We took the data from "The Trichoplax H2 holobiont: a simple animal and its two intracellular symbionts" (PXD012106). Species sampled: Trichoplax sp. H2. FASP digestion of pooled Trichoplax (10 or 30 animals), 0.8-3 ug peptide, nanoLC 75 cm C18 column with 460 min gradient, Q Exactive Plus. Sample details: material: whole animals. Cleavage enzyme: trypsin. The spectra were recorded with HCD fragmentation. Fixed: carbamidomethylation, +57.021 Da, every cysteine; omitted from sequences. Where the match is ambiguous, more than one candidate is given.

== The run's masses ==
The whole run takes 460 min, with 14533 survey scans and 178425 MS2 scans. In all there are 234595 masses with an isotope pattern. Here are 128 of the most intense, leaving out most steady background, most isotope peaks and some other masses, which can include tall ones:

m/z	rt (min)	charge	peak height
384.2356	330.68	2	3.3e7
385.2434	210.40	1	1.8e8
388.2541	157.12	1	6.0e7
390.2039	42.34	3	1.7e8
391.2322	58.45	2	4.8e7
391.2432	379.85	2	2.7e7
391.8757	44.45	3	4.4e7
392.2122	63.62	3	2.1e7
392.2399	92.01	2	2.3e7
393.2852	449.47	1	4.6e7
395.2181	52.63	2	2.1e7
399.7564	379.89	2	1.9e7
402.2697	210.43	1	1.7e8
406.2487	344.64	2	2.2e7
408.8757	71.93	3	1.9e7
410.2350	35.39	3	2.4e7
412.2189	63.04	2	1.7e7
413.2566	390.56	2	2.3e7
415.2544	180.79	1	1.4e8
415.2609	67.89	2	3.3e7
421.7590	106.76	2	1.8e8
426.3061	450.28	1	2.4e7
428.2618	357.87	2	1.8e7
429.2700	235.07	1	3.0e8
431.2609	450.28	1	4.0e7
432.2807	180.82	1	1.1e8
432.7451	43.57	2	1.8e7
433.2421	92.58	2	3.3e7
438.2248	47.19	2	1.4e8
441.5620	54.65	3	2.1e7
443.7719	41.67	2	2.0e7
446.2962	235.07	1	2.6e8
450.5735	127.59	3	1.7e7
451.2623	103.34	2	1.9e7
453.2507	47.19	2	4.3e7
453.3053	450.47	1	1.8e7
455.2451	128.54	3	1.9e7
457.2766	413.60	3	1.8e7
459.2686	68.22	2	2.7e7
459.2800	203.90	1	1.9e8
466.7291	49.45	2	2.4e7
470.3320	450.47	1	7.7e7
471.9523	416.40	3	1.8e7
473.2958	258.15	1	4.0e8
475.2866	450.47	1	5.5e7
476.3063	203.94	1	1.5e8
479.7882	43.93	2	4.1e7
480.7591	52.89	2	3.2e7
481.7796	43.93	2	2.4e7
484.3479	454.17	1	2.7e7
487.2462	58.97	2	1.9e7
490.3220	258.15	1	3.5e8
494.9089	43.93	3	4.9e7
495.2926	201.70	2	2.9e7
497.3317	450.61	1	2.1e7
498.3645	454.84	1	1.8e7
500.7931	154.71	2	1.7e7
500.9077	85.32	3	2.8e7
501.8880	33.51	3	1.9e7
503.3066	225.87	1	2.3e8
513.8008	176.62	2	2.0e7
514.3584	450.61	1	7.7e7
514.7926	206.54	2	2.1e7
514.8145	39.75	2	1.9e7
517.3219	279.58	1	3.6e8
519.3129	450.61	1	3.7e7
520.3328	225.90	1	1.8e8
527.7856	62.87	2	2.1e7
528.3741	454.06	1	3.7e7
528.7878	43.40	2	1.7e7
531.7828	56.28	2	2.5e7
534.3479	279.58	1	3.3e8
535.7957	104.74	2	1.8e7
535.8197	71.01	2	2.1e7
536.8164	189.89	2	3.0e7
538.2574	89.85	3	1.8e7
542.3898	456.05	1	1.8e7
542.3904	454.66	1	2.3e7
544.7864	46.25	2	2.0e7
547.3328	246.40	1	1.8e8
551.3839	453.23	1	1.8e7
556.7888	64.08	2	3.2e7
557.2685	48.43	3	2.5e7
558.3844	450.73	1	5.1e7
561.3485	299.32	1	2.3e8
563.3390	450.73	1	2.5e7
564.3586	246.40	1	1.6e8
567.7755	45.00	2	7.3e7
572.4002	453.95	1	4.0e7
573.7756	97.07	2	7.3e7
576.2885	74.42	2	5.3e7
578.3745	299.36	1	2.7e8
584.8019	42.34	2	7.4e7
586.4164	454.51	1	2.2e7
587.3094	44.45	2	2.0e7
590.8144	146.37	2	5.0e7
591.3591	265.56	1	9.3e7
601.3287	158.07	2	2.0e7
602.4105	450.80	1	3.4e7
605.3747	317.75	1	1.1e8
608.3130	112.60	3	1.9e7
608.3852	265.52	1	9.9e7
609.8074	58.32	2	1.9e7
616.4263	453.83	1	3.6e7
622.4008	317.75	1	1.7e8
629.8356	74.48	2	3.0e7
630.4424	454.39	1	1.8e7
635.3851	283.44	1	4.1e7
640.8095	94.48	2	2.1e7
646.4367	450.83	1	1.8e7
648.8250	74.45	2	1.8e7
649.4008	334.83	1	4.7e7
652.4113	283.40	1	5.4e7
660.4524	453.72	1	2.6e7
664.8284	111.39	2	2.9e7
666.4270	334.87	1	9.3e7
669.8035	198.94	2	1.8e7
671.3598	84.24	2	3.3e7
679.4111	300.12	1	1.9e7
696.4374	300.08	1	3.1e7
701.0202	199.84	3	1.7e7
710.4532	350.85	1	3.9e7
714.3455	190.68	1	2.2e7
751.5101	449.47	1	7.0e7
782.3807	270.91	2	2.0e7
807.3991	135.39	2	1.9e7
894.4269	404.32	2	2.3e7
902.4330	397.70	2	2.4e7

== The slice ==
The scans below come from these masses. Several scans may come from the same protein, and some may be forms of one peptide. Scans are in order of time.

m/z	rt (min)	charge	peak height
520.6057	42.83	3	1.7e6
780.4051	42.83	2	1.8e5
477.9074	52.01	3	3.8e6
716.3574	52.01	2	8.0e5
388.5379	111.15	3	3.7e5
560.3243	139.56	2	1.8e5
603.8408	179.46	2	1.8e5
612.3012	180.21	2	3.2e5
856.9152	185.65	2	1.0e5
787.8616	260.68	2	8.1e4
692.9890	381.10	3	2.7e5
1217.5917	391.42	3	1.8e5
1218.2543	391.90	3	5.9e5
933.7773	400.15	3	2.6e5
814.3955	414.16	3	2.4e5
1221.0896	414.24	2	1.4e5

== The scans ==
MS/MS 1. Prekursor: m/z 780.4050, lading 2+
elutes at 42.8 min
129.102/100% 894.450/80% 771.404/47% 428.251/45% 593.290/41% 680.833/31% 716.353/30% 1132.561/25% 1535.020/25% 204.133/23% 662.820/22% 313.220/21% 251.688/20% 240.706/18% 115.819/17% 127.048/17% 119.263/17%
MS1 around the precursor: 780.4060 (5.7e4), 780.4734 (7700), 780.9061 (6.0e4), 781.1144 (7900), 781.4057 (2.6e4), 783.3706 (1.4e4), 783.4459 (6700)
Assigned peaks:
mz,ion
204.133,y2 +GK
593.290,y7
894.450,y10 +STI
1132.561,y12 +TH
680.833,y14^2 +LD
716.353,y15^2 +A
313.220,b3 +KAL
428.251,b4 +D
129.102,y1-H2O
771.404,prec-H2O^2
Plausible peptides:
1. KALDTHSTISTGGSGK | high
From: Aminotransferase class I/classII large domain-containing protein (TRIADDRAFT_58556, B3S311, Trichoplax adhaerens)

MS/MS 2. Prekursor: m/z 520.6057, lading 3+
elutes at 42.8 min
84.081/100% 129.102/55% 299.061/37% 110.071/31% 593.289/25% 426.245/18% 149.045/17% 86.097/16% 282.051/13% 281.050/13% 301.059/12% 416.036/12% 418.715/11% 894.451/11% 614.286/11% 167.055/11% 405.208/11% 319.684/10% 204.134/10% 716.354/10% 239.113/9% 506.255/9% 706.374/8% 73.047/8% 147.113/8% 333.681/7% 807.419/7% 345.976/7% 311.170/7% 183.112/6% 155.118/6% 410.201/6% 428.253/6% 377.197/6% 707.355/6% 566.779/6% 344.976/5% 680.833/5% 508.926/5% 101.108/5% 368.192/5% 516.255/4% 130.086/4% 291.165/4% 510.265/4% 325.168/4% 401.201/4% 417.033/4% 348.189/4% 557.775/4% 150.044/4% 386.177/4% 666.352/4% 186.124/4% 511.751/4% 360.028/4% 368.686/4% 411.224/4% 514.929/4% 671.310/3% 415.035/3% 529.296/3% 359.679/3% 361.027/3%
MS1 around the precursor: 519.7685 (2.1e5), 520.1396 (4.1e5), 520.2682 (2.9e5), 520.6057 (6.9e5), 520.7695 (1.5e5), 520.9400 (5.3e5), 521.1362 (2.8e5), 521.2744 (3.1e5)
Same neutral mass as scan 1, in a different charge state and at about the same time. Shared peaks include that scan's b4, y2, y7, y10, y14^2 and y15^2.
Assigned peaks:
mz,ion
147.113,y1 +K
204.134,y2 +G
291.165,y3 +S
348.189,y4 +G
405.208,y5 +G
506.255,y6 +T
593.289,y7 +S
706.374,y8 +I
807.419,y9 +T
894.451,y10 +S
516.255,y11^2 +H
566.779,y12^2 +T
680.833,y14^2 +LD
716.354,y15^2 +A
428.253,b4
529.296,b5 +T
666.352,b6 +H
333.681,b6^2
377.197,b7^2 +S
707.355,b15^2
129.102,y1-H2O
130.086,y1-NH3
186.124,y2-H2O
557.775,y12-H2O^2
183.112,b2-NH3
411.224,b4-NH3
325.168,b6-NH3^2
368.192,b7-H2O^2
368.686,b7-NH3^2
418.715,b8-H2O^2
101.108,a1
514.929,prec-NH3^3
401.201,internal ALDT
84.081,imm. K-NH3
86.097,imm. L/I
110.071,imm. H
Plausible peptides:
1. KALDTHSTISTGGSGK | very high
From: Aminotransferase class I/classII large domain-containing protein (TRIADDRAFT_58556, B3S311, Trichoplax adhaerens)

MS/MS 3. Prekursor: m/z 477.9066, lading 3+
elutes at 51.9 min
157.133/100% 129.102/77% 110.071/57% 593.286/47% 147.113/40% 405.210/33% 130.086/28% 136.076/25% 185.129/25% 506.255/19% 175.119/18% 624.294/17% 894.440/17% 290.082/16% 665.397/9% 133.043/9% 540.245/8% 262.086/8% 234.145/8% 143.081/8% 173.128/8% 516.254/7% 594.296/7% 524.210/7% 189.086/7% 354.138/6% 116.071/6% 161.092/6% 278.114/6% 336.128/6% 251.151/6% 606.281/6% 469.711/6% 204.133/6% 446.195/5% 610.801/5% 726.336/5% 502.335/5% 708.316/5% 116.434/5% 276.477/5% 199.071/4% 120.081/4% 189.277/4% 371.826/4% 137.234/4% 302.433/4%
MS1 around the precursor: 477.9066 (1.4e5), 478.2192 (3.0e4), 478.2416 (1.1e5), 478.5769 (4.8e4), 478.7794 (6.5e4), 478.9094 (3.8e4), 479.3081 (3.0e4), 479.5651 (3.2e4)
Compared with scan 2, the neutral mass is about 128.10 Da lighter. Recurring here: scan 2's y1, y2, y5, y6, y7, y10 and y11^2.
Assigned peaks:
mz,ion
147.113,y1 +K
204.133,y2 +G
405.210,y5 +GGS
506.255,y6 +T
593.286,y7 +S
894.440,y10 +STI
516.254,y11^2 +H
624.294,y13^2 +DT
185.129,b2 +AL
726.336,b7
129.102,y1-H2O
130.086,y1-NH3
157.133,a2
161.092,internal ST-CO
189.086,internal ST
336.128,internal DTH-H2O
354.138,internal DTH
110.071,imm. H
Plausible peptides:
1. ALDTHSTISTGGSGK | very high
From: Aminotransferase class I/classII large domain-containing protein (TRIADDRAFT_58556, B3S311, Trichoplax adhaerens)

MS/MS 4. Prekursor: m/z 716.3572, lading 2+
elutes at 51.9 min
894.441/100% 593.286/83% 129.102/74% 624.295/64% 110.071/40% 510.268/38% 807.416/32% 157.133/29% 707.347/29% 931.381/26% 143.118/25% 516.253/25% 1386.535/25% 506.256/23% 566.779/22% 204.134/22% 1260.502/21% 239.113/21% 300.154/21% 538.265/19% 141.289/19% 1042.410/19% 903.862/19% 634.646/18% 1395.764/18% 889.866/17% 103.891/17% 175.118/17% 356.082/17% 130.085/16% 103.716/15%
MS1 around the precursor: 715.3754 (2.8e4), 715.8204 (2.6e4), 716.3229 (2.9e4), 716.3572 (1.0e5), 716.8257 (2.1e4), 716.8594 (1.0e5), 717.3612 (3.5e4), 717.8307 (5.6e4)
The same neutral mass as scan 3, at another charge and at about the same time. The peaks in common include that scan's y2, y6, y7, y10, y11^2 and y13^2.
Assigned peaks:
mz,ion
204.134,y2 +GK
506.256,y6
593.286,y7 +S
807.416,y9 +TI
894.441,y10 +S
516.253,y11^2 +H
566.779,y12^2 +T
624.295,y13^2 +D
300.154,b3 +ALD
538.265,b5 +TH
129.102,y1-H2O
130.085,y1-NH3
157.133,a2
510.268,a5
707.347,prec-H2O^2
239.113,internal TH
110.071,imm. H
Plausible peptides:
1. ALDTHSTISTGGSGK | very high
From: Aminotransferase class I/classII large domain-containing protein (TRIADDRAFT_58556, B3S311, Trichoplax adhaerens)

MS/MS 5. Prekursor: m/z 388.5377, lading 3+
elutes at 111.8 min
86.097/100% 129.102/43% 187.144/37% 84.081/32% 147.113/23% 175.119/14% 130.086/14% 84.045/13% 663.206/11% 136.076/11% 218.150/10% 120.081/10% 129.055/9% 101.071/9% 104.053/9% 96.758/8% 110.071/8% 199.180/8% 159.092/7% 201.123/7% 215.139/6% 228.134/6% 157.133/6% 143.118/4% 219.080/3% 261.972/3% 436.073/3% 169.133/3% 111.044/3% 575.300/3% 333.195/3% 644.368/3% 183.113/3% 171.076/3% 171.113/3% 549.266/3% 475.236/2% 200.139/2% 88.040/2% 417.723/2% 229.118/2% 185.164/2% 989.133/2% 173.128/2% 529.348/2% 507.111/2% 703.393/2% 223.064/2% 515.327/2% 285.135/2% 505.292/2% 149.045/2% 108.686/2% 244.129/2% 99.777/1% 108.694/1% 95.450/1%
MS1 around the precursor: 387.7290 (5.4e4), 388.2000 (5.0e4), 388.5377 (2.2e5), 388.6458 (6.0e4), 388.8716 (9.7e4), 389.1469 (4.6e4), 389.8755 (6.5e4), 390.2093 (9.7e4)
Assigned peaks:
mz,ion
147.113,y1 +K
218.150,y2 +A
575.300,y5 +DLE
703.393,y6 +K
417.723,y7^2 +M
475.236,y8^2 +D
215.139,b2 +TL
129.102,y1-H2O
130.086,y1-NH3
200.139,y2-H2O
201.123,y2-NH3
187.144,a2
229.118,internal LD
244.129,internal KD
84.045,imm. E-H2O
84.081,imm. K-NH3
86.097,imm. L/I
88.040,imm. D
104.053,imm. M
Plausible peptides:
1. TLDMKDLEAK | very high
From: Aminotransferase class I/classII large domain-containing protein (TRIADDRAFT_58556, B3S311, Trichoplax adhaerens)

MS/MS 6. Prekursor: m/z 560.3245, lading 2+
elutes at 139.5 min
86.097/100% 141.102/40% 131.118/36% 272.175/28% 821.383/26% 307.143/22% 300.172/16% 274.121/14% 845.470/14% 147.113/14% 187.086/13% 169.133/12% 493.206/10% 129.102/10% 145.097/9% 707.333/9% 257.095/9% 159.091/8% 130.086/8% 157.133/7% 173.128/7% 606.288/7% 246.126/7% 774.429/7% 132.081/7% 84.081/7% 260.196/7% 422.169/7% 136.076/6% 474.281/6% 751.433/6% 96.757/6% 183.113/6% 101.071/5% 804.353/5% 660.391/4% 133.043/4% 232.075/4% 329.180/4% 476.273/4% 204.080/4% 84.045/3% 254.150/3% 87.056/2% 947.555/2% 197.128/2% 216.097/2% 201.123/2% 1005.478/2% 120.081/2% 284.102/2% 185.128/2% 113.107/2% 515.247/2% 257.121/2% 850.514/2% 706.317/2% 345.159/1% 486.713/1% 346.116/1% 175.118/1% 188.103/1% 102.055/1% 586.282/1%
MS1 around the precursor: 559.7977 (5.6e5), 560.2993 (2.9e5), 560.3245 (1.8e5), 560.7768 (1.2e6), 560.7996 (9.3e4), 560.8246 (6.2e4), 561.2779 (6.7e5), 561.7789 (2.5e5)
Assigned peaks:
mz,ion
147.113,y1 +K
260.196,y2 +L
751.433,y6
947.555,y8 +PV
474.281,y8^2
129.102,y1-H2O
130.086,y1-NH3
145.097,a2
329.180,internal SQI
84.045,imm. Q-NH3
84.081,imm. K-NH3
86.097,imm. L/I
101.071,imm. Q
136.076,imm. Y
Plausible peptides:
1. TAPVSQIYLK | very high
From: VWFA domain-containing protein (TRIADDRAFT_57367, B3RZ89, Trichoplax adhaerens)
Looks chimeric with: LCANALSEIK (2+, m/z 559.80): b2 274.121, b3 345.159, y4 476.273, y6 660.391, y7 774.429, y8 845.470

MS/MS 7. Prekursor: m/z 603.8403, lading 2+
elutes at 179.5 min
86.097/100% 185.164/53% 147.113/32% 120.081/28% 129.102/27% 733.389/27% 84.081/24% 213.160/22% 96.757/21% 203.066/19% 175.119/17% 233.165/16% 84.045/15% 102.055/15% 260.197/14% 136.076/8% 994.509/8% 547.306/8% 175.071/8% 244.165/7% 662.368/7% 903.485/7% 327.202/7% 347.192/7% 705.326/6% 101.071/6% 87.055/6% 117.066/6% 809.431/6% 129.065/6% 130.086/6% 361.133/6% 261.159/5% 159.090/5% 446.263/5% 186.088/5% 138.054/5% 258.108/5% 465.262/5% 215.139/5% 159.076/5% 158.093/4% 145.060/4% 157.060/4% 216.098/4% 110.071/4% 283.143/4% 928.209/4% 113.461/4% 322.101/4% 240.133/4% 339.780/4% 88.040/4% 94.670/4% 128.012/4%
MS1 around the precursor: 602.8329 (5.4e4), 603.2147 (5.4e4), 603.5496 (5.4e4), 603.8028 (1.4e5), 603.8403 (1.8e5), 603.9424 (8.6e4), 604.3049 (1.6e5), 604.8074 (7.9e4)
Assigned peaks:
mz,ion
147.113,y1 +K
347.192,y3 +AE
662.368,y6 +TTI
809.431,y7 +F
994.509,y9 +NA
547.306,y10^2 +V
213.160,b2 +LV
327.202,b3 +N
129.102,y1-H2O
130.086,y1-NH3
185.164,a2
158.093,internal NA-CO
186.088,internal NA
215.139,internal TI
84.045,imm. E-H2O
84.081,imm. K-NH3
86.097,imm. L/I
87.055,imm. N
102.055,imm. E
120.081,imm. F
Plausible peptides:
1. LVNAFTTIAEK | very high
From: VWFA domain-containing protein (TRIADDRAFT_57367, B3RZ89, Trichoplax adhaerens)

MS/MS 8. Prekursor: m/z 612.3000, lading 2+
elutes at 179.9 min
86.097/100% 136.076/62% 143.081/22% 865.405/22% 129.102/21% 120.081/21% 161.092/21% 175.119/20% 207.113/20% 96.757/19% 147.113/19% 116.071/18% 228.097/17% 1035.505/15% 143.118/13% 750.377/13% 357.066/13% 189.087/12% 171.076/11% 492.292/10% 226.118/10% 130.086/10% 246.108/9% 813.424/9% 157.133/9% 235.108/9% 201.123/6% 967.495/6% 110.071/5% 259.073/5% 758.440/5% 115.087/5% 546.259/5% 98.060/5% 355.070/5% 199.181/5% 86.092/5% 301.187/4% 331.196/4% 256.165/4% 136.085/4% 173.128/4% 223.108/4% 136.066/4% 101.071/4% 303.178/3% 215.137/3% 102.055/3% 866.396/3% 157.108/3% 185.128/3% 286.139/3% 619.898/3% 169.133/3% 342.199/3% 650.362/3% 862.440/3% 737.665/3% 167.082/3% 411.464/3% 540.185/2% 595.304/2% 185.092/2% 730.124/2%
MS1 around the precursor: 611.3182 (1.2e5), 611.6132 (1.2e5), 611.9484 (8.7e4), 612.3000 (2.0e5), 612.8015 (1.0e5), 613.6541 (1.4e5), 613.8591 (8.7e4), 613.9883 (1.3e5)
Assigned peaks:
mz,ion
175.119,y1 +R
492.292,y4 +GLF
750.377,y6 +EE
865.405,y7 +D
1035.505,y9 +GL
189.087,b2 +ST
246.108,b3 +G
157.108,y1-H2O
171.076,b2-H2O
228.097,b3-H2O
161.092,a2
286.139,internal GLD
86.097,imm. L/I
102.055,imm. E
120.081,imm. F
Plausible peptides:
1. STGLDEEGLFR | very high
From: Rho-GAP domain-containing protein (TRIADDRAFT_59823, B3S6J1, Trichoplax adhaerens)

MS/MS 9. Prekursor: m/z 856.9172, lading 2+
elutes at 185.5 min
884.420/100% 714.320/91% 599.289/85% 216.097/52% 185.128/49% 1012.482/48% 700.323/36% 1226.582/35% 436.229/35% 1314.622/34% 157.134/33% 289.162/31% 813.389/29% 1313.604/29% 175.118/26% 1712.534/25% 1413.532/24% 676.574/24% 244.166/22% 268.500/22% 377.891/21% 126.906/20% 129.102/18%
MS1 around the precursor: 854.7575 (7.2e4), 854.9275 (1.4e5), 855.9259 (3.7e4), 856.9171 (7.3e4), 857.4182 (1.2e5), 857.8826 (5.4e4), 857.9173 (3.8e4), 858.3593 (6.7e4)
Assigned peaks:
mz,ion
175.118,y1 +R
289.162,y2 +N
436.229,y3 +F
599.289,y4 +Y
714.320,y5 +D
813.389,y6 +V
884.420,y7 +A
1012.482,y8 +Q
1226.582,y10 +DV
1313.604,y11 +S
185.128,b2 +LA
157.134,a2
244.166,a3
216.097,internal SQ
Plausible peptides:
1. LASQSDVQAVDYFNR | very high
From: Complement component 1 Q subcomponent-binding protein, mitochondrial (TRIADDRAFT_57265, B3RYY9, Trichoplax adhaerens)

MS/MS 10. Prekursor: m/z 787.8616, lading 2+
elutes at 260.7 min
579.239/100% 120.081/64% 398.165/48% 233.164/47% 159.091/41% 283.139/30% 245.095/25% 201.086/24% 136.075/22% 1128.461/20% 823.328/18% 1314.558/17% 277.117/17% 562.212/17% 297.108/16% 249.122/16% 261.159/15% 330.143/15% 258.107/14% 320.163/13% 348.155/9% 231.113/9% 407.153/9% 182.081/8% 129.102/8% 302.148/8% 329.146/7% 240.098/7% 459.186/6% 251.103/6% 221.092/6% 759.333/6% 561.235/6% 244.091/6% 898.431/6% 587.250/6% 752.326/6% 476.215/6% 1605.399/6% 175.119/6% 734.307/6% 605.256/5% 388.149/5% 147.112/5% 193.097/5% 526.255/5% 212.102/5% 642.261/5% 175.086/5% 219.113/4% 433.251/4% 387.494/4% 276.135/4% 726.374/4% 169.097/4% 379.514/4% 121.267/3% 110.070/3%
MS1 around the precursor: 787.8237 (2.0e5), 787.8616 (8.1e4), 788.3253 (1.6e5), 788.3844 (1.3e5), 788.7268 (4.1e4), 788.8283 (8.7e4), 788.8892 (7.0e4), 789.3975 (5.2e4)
Assigned peaks: none made
Plausible peptides: no confident match

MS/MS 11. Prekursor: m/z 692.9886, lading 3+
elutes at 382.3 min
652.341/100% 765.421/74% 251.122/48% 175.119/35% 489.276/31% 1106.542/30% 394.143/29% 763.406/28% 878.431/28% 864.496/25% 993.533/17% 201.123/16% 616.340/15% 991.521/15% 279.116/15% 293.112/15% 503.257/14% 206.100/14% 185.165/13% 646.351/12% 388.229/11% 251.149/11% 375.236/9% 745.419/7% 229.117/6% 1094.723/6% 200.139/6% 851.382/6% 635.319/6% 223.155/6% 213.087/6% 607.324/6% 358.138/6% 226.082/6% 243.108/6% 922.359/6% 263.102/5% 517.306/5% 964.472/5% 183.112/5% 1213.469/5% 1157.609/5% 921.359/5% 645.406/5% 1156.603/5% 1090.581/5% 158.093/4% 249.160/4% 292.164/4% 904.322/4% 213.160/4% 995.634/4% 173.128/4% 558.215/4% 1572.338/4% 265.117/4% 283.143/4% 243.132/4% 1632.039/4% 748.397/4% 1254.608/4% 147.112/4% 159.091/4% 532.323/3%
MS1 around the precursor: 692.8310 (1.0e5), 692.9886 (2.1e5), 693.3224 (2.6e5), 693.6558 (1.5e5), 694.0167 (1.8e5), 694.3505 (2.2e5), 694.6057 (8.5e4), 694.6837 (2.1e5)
Assigned peaks:
mz,ion
175.119,y1 +R
375.236,y3 +SL
489.276,y4 +N
652.341,y5 +Y
765.421,y6 +I
864.496,y7 +V
993.533,y8 +E
1156.603,y9 +Y
558.215,b5
921.359,b8 +SEF
1213.469,b10 +YE
158.093,y1-NH3
635.319,y5-NH3
748.397,y6-NH3
904.322,b8-NH3
173.128,internal SL-CO
183.112,internal SL-H2O
185.165,internal VI-CO
201.123,internal SL
213.160,internal VI
229.117,internal EV
243.108,internal NQ
265.117,internal YE-CO
293.112,internal YE
358.138,internal NQD
922.359,b8 M+1
1157.609,y9 M+1
Plausible peptides:
1. AENQDSEFYEVIYNSLR | very high
From: Complement component 1 Q subcomponent-binding protein, mitochondrial (TRIADDRAFT_57265, B3RYY9, Trichoplax adhaerens)
Looks chimeric with: MFDLDFLDNVR (2+, m/z 692.83): b2 279.116, y3 388.229, b3 394.143, y4 503.257, y5 616.340, y6 763.406, y7 878.431, y8 991.521, y9 1106.542

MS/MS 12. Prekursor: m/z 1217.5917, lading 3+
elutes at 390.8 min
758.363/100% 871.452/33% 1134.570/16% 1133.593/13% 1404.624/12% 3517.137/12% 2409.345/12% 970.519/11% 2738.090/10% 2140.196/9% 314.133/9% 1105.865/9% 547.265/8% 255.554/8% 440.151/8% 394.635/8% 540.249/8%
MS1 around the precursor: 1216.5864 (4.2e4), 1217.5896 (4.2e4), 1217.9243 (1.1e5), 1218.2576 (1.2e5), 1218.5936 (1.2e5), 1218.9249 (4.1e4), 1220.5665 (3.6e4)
Assigned peaks:
mz,ion
547.265,y5
970.519,y9
1133.593,y10 +Y
758.363,b6
871.452,b7 +I
1404.624,b12
314.133,internal TPD
Plausible peptides:
1. IFIHCSIDTESTPDTPFSLNEIYVLPNGVDEK | low
From: Complement component 1 Q subcomponent-binding protein, mitochondrial (TRIADDRAFT_57265, B3RYY9, Trichoplax adhaerens), if the peptide is right

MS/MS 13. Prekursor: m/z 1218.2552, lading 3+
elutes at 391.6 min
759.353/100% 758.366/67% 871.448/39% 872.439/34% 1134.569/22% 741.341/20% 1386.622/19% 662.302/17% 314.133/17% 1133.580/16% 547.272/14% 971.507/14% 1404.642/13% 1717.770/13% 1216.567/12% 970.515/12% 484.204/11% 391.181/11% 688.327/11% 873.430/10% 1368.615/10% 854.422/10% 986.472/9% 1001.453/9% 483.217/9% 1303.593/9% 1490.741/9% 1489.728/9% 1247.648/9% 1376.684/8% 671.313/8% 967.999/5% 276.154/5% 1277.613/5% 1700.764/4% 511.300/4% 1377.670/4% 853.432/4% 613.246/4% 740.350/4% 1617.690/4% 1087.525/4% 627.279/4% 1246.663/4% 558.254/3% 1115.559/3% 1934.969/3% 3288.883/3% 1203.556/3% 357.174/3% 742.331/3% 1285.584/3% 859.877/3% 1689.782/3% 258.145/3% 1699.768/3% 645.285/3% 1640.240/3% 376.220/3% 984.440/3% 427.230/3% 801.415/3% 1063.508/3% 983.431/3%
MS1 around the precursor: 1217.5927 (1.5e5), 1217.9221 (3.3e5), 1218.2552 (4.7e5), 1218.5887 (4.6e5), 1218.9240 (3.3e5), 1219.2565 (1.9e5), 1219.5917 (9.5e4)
Assigned peaks:
mz,ion
276.154,y2 +EK
391.181,y3 +D
547.272,y5 +GV
662.302,y6 +N(+0.98)
759.353,y7 +P
872.439,y8 +L
971.507,y9 +V
1134.569,y10 +Y
1247.648,y11 +I
1376.684,y12 +E
1490.741,y13 +N
1934.969,y17
967.999,y17^2
511.300,b4
758.366,b6 +CS
871.448,b7 +I
986.472,b8 +D
1087.525,b9 +T
1216.567,b10 +E
1303.593,b11 +S
1404.642,b12 +T
1717.770,b15 +PDT
258.145,y2-H2O
645.285,y6-NH3
741.341,y7-H2O
742.331,y7-NH3
854.422,y8-H2O
1115.559,y20-H2O^2
740.350,b6-H2O
853.432,b7-H2O
427.230,b7-H2O^2
1285.584,b11-H2O
1386.622,b12-H2O
1699.768,b15-H2O
1689.782,a15
314.133,internal TPD
357.174,internal LNE
376.220,internal IYV
484.204,internal PN(+0.98)GVD
558.254,internal PDTPF
613.246,internal PN(+0.98)GVDE
688.327,internal PFSLNE
1700.764,b15-H2O M+1
Plausible peptides:
1. IFIHCSIDTESTPDTPFSLNEIYVLPN(+0.98)GVDEK isolated at M+1 | high
From: Complement component 1 Q subcomponent-binding protein, mitochondrial (TRIADDRAFT_57265, B3RYY9, Trichoplax adhaerens)

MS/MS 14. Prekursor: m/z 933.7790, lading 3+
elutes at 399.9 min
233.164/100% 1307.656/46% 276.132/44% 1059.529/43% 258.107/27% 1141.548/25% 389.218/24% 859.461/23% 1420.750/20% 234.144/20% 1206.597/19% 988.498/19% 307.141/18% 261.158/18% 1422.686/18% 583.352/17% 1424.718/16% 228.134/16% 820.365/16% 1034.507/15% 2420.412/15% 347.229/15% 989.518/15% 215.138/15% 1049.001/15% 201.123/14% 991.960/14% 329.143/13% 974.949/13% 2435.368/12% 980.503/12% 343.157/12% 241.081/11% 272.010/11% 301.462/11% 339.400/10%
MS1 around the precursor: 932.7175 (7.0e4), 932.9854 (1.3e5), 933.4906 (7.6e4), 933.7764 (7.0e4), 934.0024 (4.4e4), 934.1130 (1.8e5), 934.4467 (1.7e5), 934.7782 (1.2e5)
Assigned peaks:
mz,ion
234.144,y2 +SK
347.229,y3 +I
583.352,y5 +HV
859.461,y7 +FE
988.498,y8 +E
1059.529,y9 +A
1206.597,y10 +F
1307.656,y11 +T
1420.750,y12 +L
991.960,y17^2
1141.548,y20^2 +ADL
261.158,b2 +IF
389.218,b3 +Q
215.138,y4-NH3^2
233.164,a2
201.123,internal IS
258.107,internal QE
276.132,internal FQ
329.143,internal QEA
343.157,internal LDN
Plausible peptides:
1. IFQEADLDNDSMLTFAEFEHVISK | very high
From: EF-hand domain-containing protein (TRIADDRAFT_58279, B3S1G2, Trichoplax adhaerens)

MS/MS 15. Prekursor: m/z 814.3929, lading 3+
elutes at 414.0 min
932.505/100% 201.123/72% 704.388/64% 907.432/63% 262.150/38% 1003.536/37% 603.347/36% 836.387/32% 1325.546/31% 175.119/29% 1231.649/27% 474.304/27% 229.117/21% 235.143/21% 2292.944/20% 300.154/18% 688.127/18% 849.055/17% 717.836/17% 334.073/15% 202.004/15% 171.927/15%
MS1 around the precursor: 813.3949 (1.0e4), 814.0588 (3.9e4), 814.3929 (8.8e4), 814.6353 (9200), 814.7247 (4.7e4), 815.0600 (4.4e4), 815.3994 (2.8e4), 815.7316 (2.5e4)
Assigned peaks:
mz,ion
175.119,y1 +R
262.150,y2 +S
474.304,y4 +LV
603.347,y5 +E
704.388,y6 +T
932.505,y8 +DL
1003.536,y9 +A
1231.649,y11 +DI
1325.546,b11
235.143,a2
201.123,internal DL-CO
229.117,internal DL
300.154,internal DIA
Plausible peptides:
1. VYDFNDDDLIDIADLTELVSR | high
From: EF-hand domain-containing protein (TRIADDRAFT_58279, B3S1G2, Trichoplax adhaerens)

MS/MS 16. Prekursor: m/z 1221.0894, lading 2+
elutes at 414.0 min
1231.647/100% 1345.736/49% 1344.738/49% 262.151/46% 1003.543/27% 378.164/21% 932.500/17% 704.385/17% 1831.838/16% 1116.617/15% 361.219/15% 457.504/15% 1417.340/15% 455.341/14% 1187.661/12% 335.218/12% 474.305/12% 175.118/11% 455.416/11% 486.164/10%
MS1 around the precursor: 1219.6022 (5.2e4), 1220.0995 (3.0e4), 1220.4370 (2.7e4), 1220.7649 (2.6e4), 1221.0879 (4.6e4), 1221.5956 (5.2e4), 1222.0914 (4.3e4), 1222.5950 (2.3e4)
Same neutral mass as scan 15, in a different charge state and at about the same time. Shared peaks include that scan's y1, y2, y4, y6, y8, y9 and y11.
Assigned peaks:
mz,ion
175.118,y1 +R
262.151,y2 +S
361.219,y3 +V
474.305,y4 +L
704.385,y6 +TE
932.500,y8 +DL
1003.543,y9 +A
1116.617,y10 +I
1231.647,y11 +D
1344.738,y12 +I
378.164,b3 +VYD
1345.736,y12 M+1
Plausible peptides:
1. VYDFNDDDLIDIADLTELVSR | very high
From: EF-hand domain-containing protein (TRIADDRAFT_58279, B3S1G2, Trichoplax adhaerens)

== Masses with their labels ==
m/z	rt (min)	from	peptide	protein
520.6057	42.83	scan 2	KALDTHSTISTGGSGK	Aminotransferase class I/classII large domain-containing protein (B3S311)
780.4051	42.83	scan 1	KALDTHSTISTGGSGK	Aminotransferase class I/classII large domain-containing protein (B3S311)
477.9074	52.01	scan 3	ALDTHSTISTGGSGK	Aminotransferase class I/classII large domain-containing protein (B3S311)
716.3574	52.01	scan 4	ALDTHSTISTGGSGK	Aminotransferase class I/classII large domain-containing protein (B3S311)
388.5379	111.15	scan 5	TLDMKDLEAK	Aminotransferase class I/classII large domain-containing protein (B3S311)
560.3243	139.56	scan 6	TAPVSQIYLK	VWFA domain-containing protein (B3RZ89)
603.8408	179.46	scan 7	LVNAFTTIAEK	VWFA domain-containing protein (B3RZ89)
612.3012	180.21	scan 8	STGLDEEGLFR	Rho-GAP domain-containing protein (B3S6J1)
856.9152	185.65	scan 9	LASQSDVQAVDYFNR	Complement component 1 Q subcomponent-binding protein, mitochondrial (B3RYY9)
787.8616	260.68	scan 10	unlabelled	-
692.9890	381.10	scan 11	AENQDSEFYEVIYNSLR	Complement component 1 Q subcomponent-binding protein, mitochondrial (B3RYY9)
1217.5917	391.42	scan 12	IFIHCSIDTESTPDTPFSLNEIYVLPNGVDEK (uncertain)	Complement component 1 Q subcomponent-binding protein, mitochondrial (B3RYY9), if the peptide is right
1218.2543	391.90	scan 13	IFIHCSIDTESTPDTPFSLNEIYVLPN(+0.98)GVDEK isolated at M+1	Complement component 1 Q subcomponent-binding protein, mitochondrial (B3RYY9)
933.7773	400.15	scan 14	IFQEADLDNDSMLTFAEFEHVISK	EF-hand domain-containing protein (B3S1G2)
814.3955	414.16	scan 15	VYDFNDDDLIDIADLTELVSR	EF-hand domain-containing protein (B3S1G2)
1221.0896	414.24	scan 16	VYDFNDDDLIDIADLTELVSR	EF-hand domain-containing protein (B3S1G2)

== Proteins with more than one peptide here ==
- Scans 1, 2, 3, 4 and 5: 3 peptides of Aminotransferase class I/classII large domain-containing protein (TRIADDRAFT_58556, B3S311, Trichoplax adhaerens). These scans cover residues 95-110 and 182-191 of its 221 residues.
- Scans 6 and 7: 2 peptides of VWFA domain-containing protein (TRIADDRAFT_57367, B3RZ89, Trichoplax adhaerens). These scans cover residues 480-490 and 496-505 of its 933 residues.
- Scans 9, 11 and 13: 3 peptides of Complement component 1 Q subcomponent-binding protein, mitochondrial (TRIADDRAFT_57265, B3RYY9, Trichoplax adhaerens). These scans cover residues 65-79, 151-182 and 189-205 of its 243 residues. Scan 12 may belong here too.
- Scans 14, 15 and 16: 2 peptides of EF-hand domain-containing protein (TRIADDRAFT_58279, B3S1G2, Trichoplax adhaerens). These scans cover residues 159-179 and 198-221 of its 246 residues.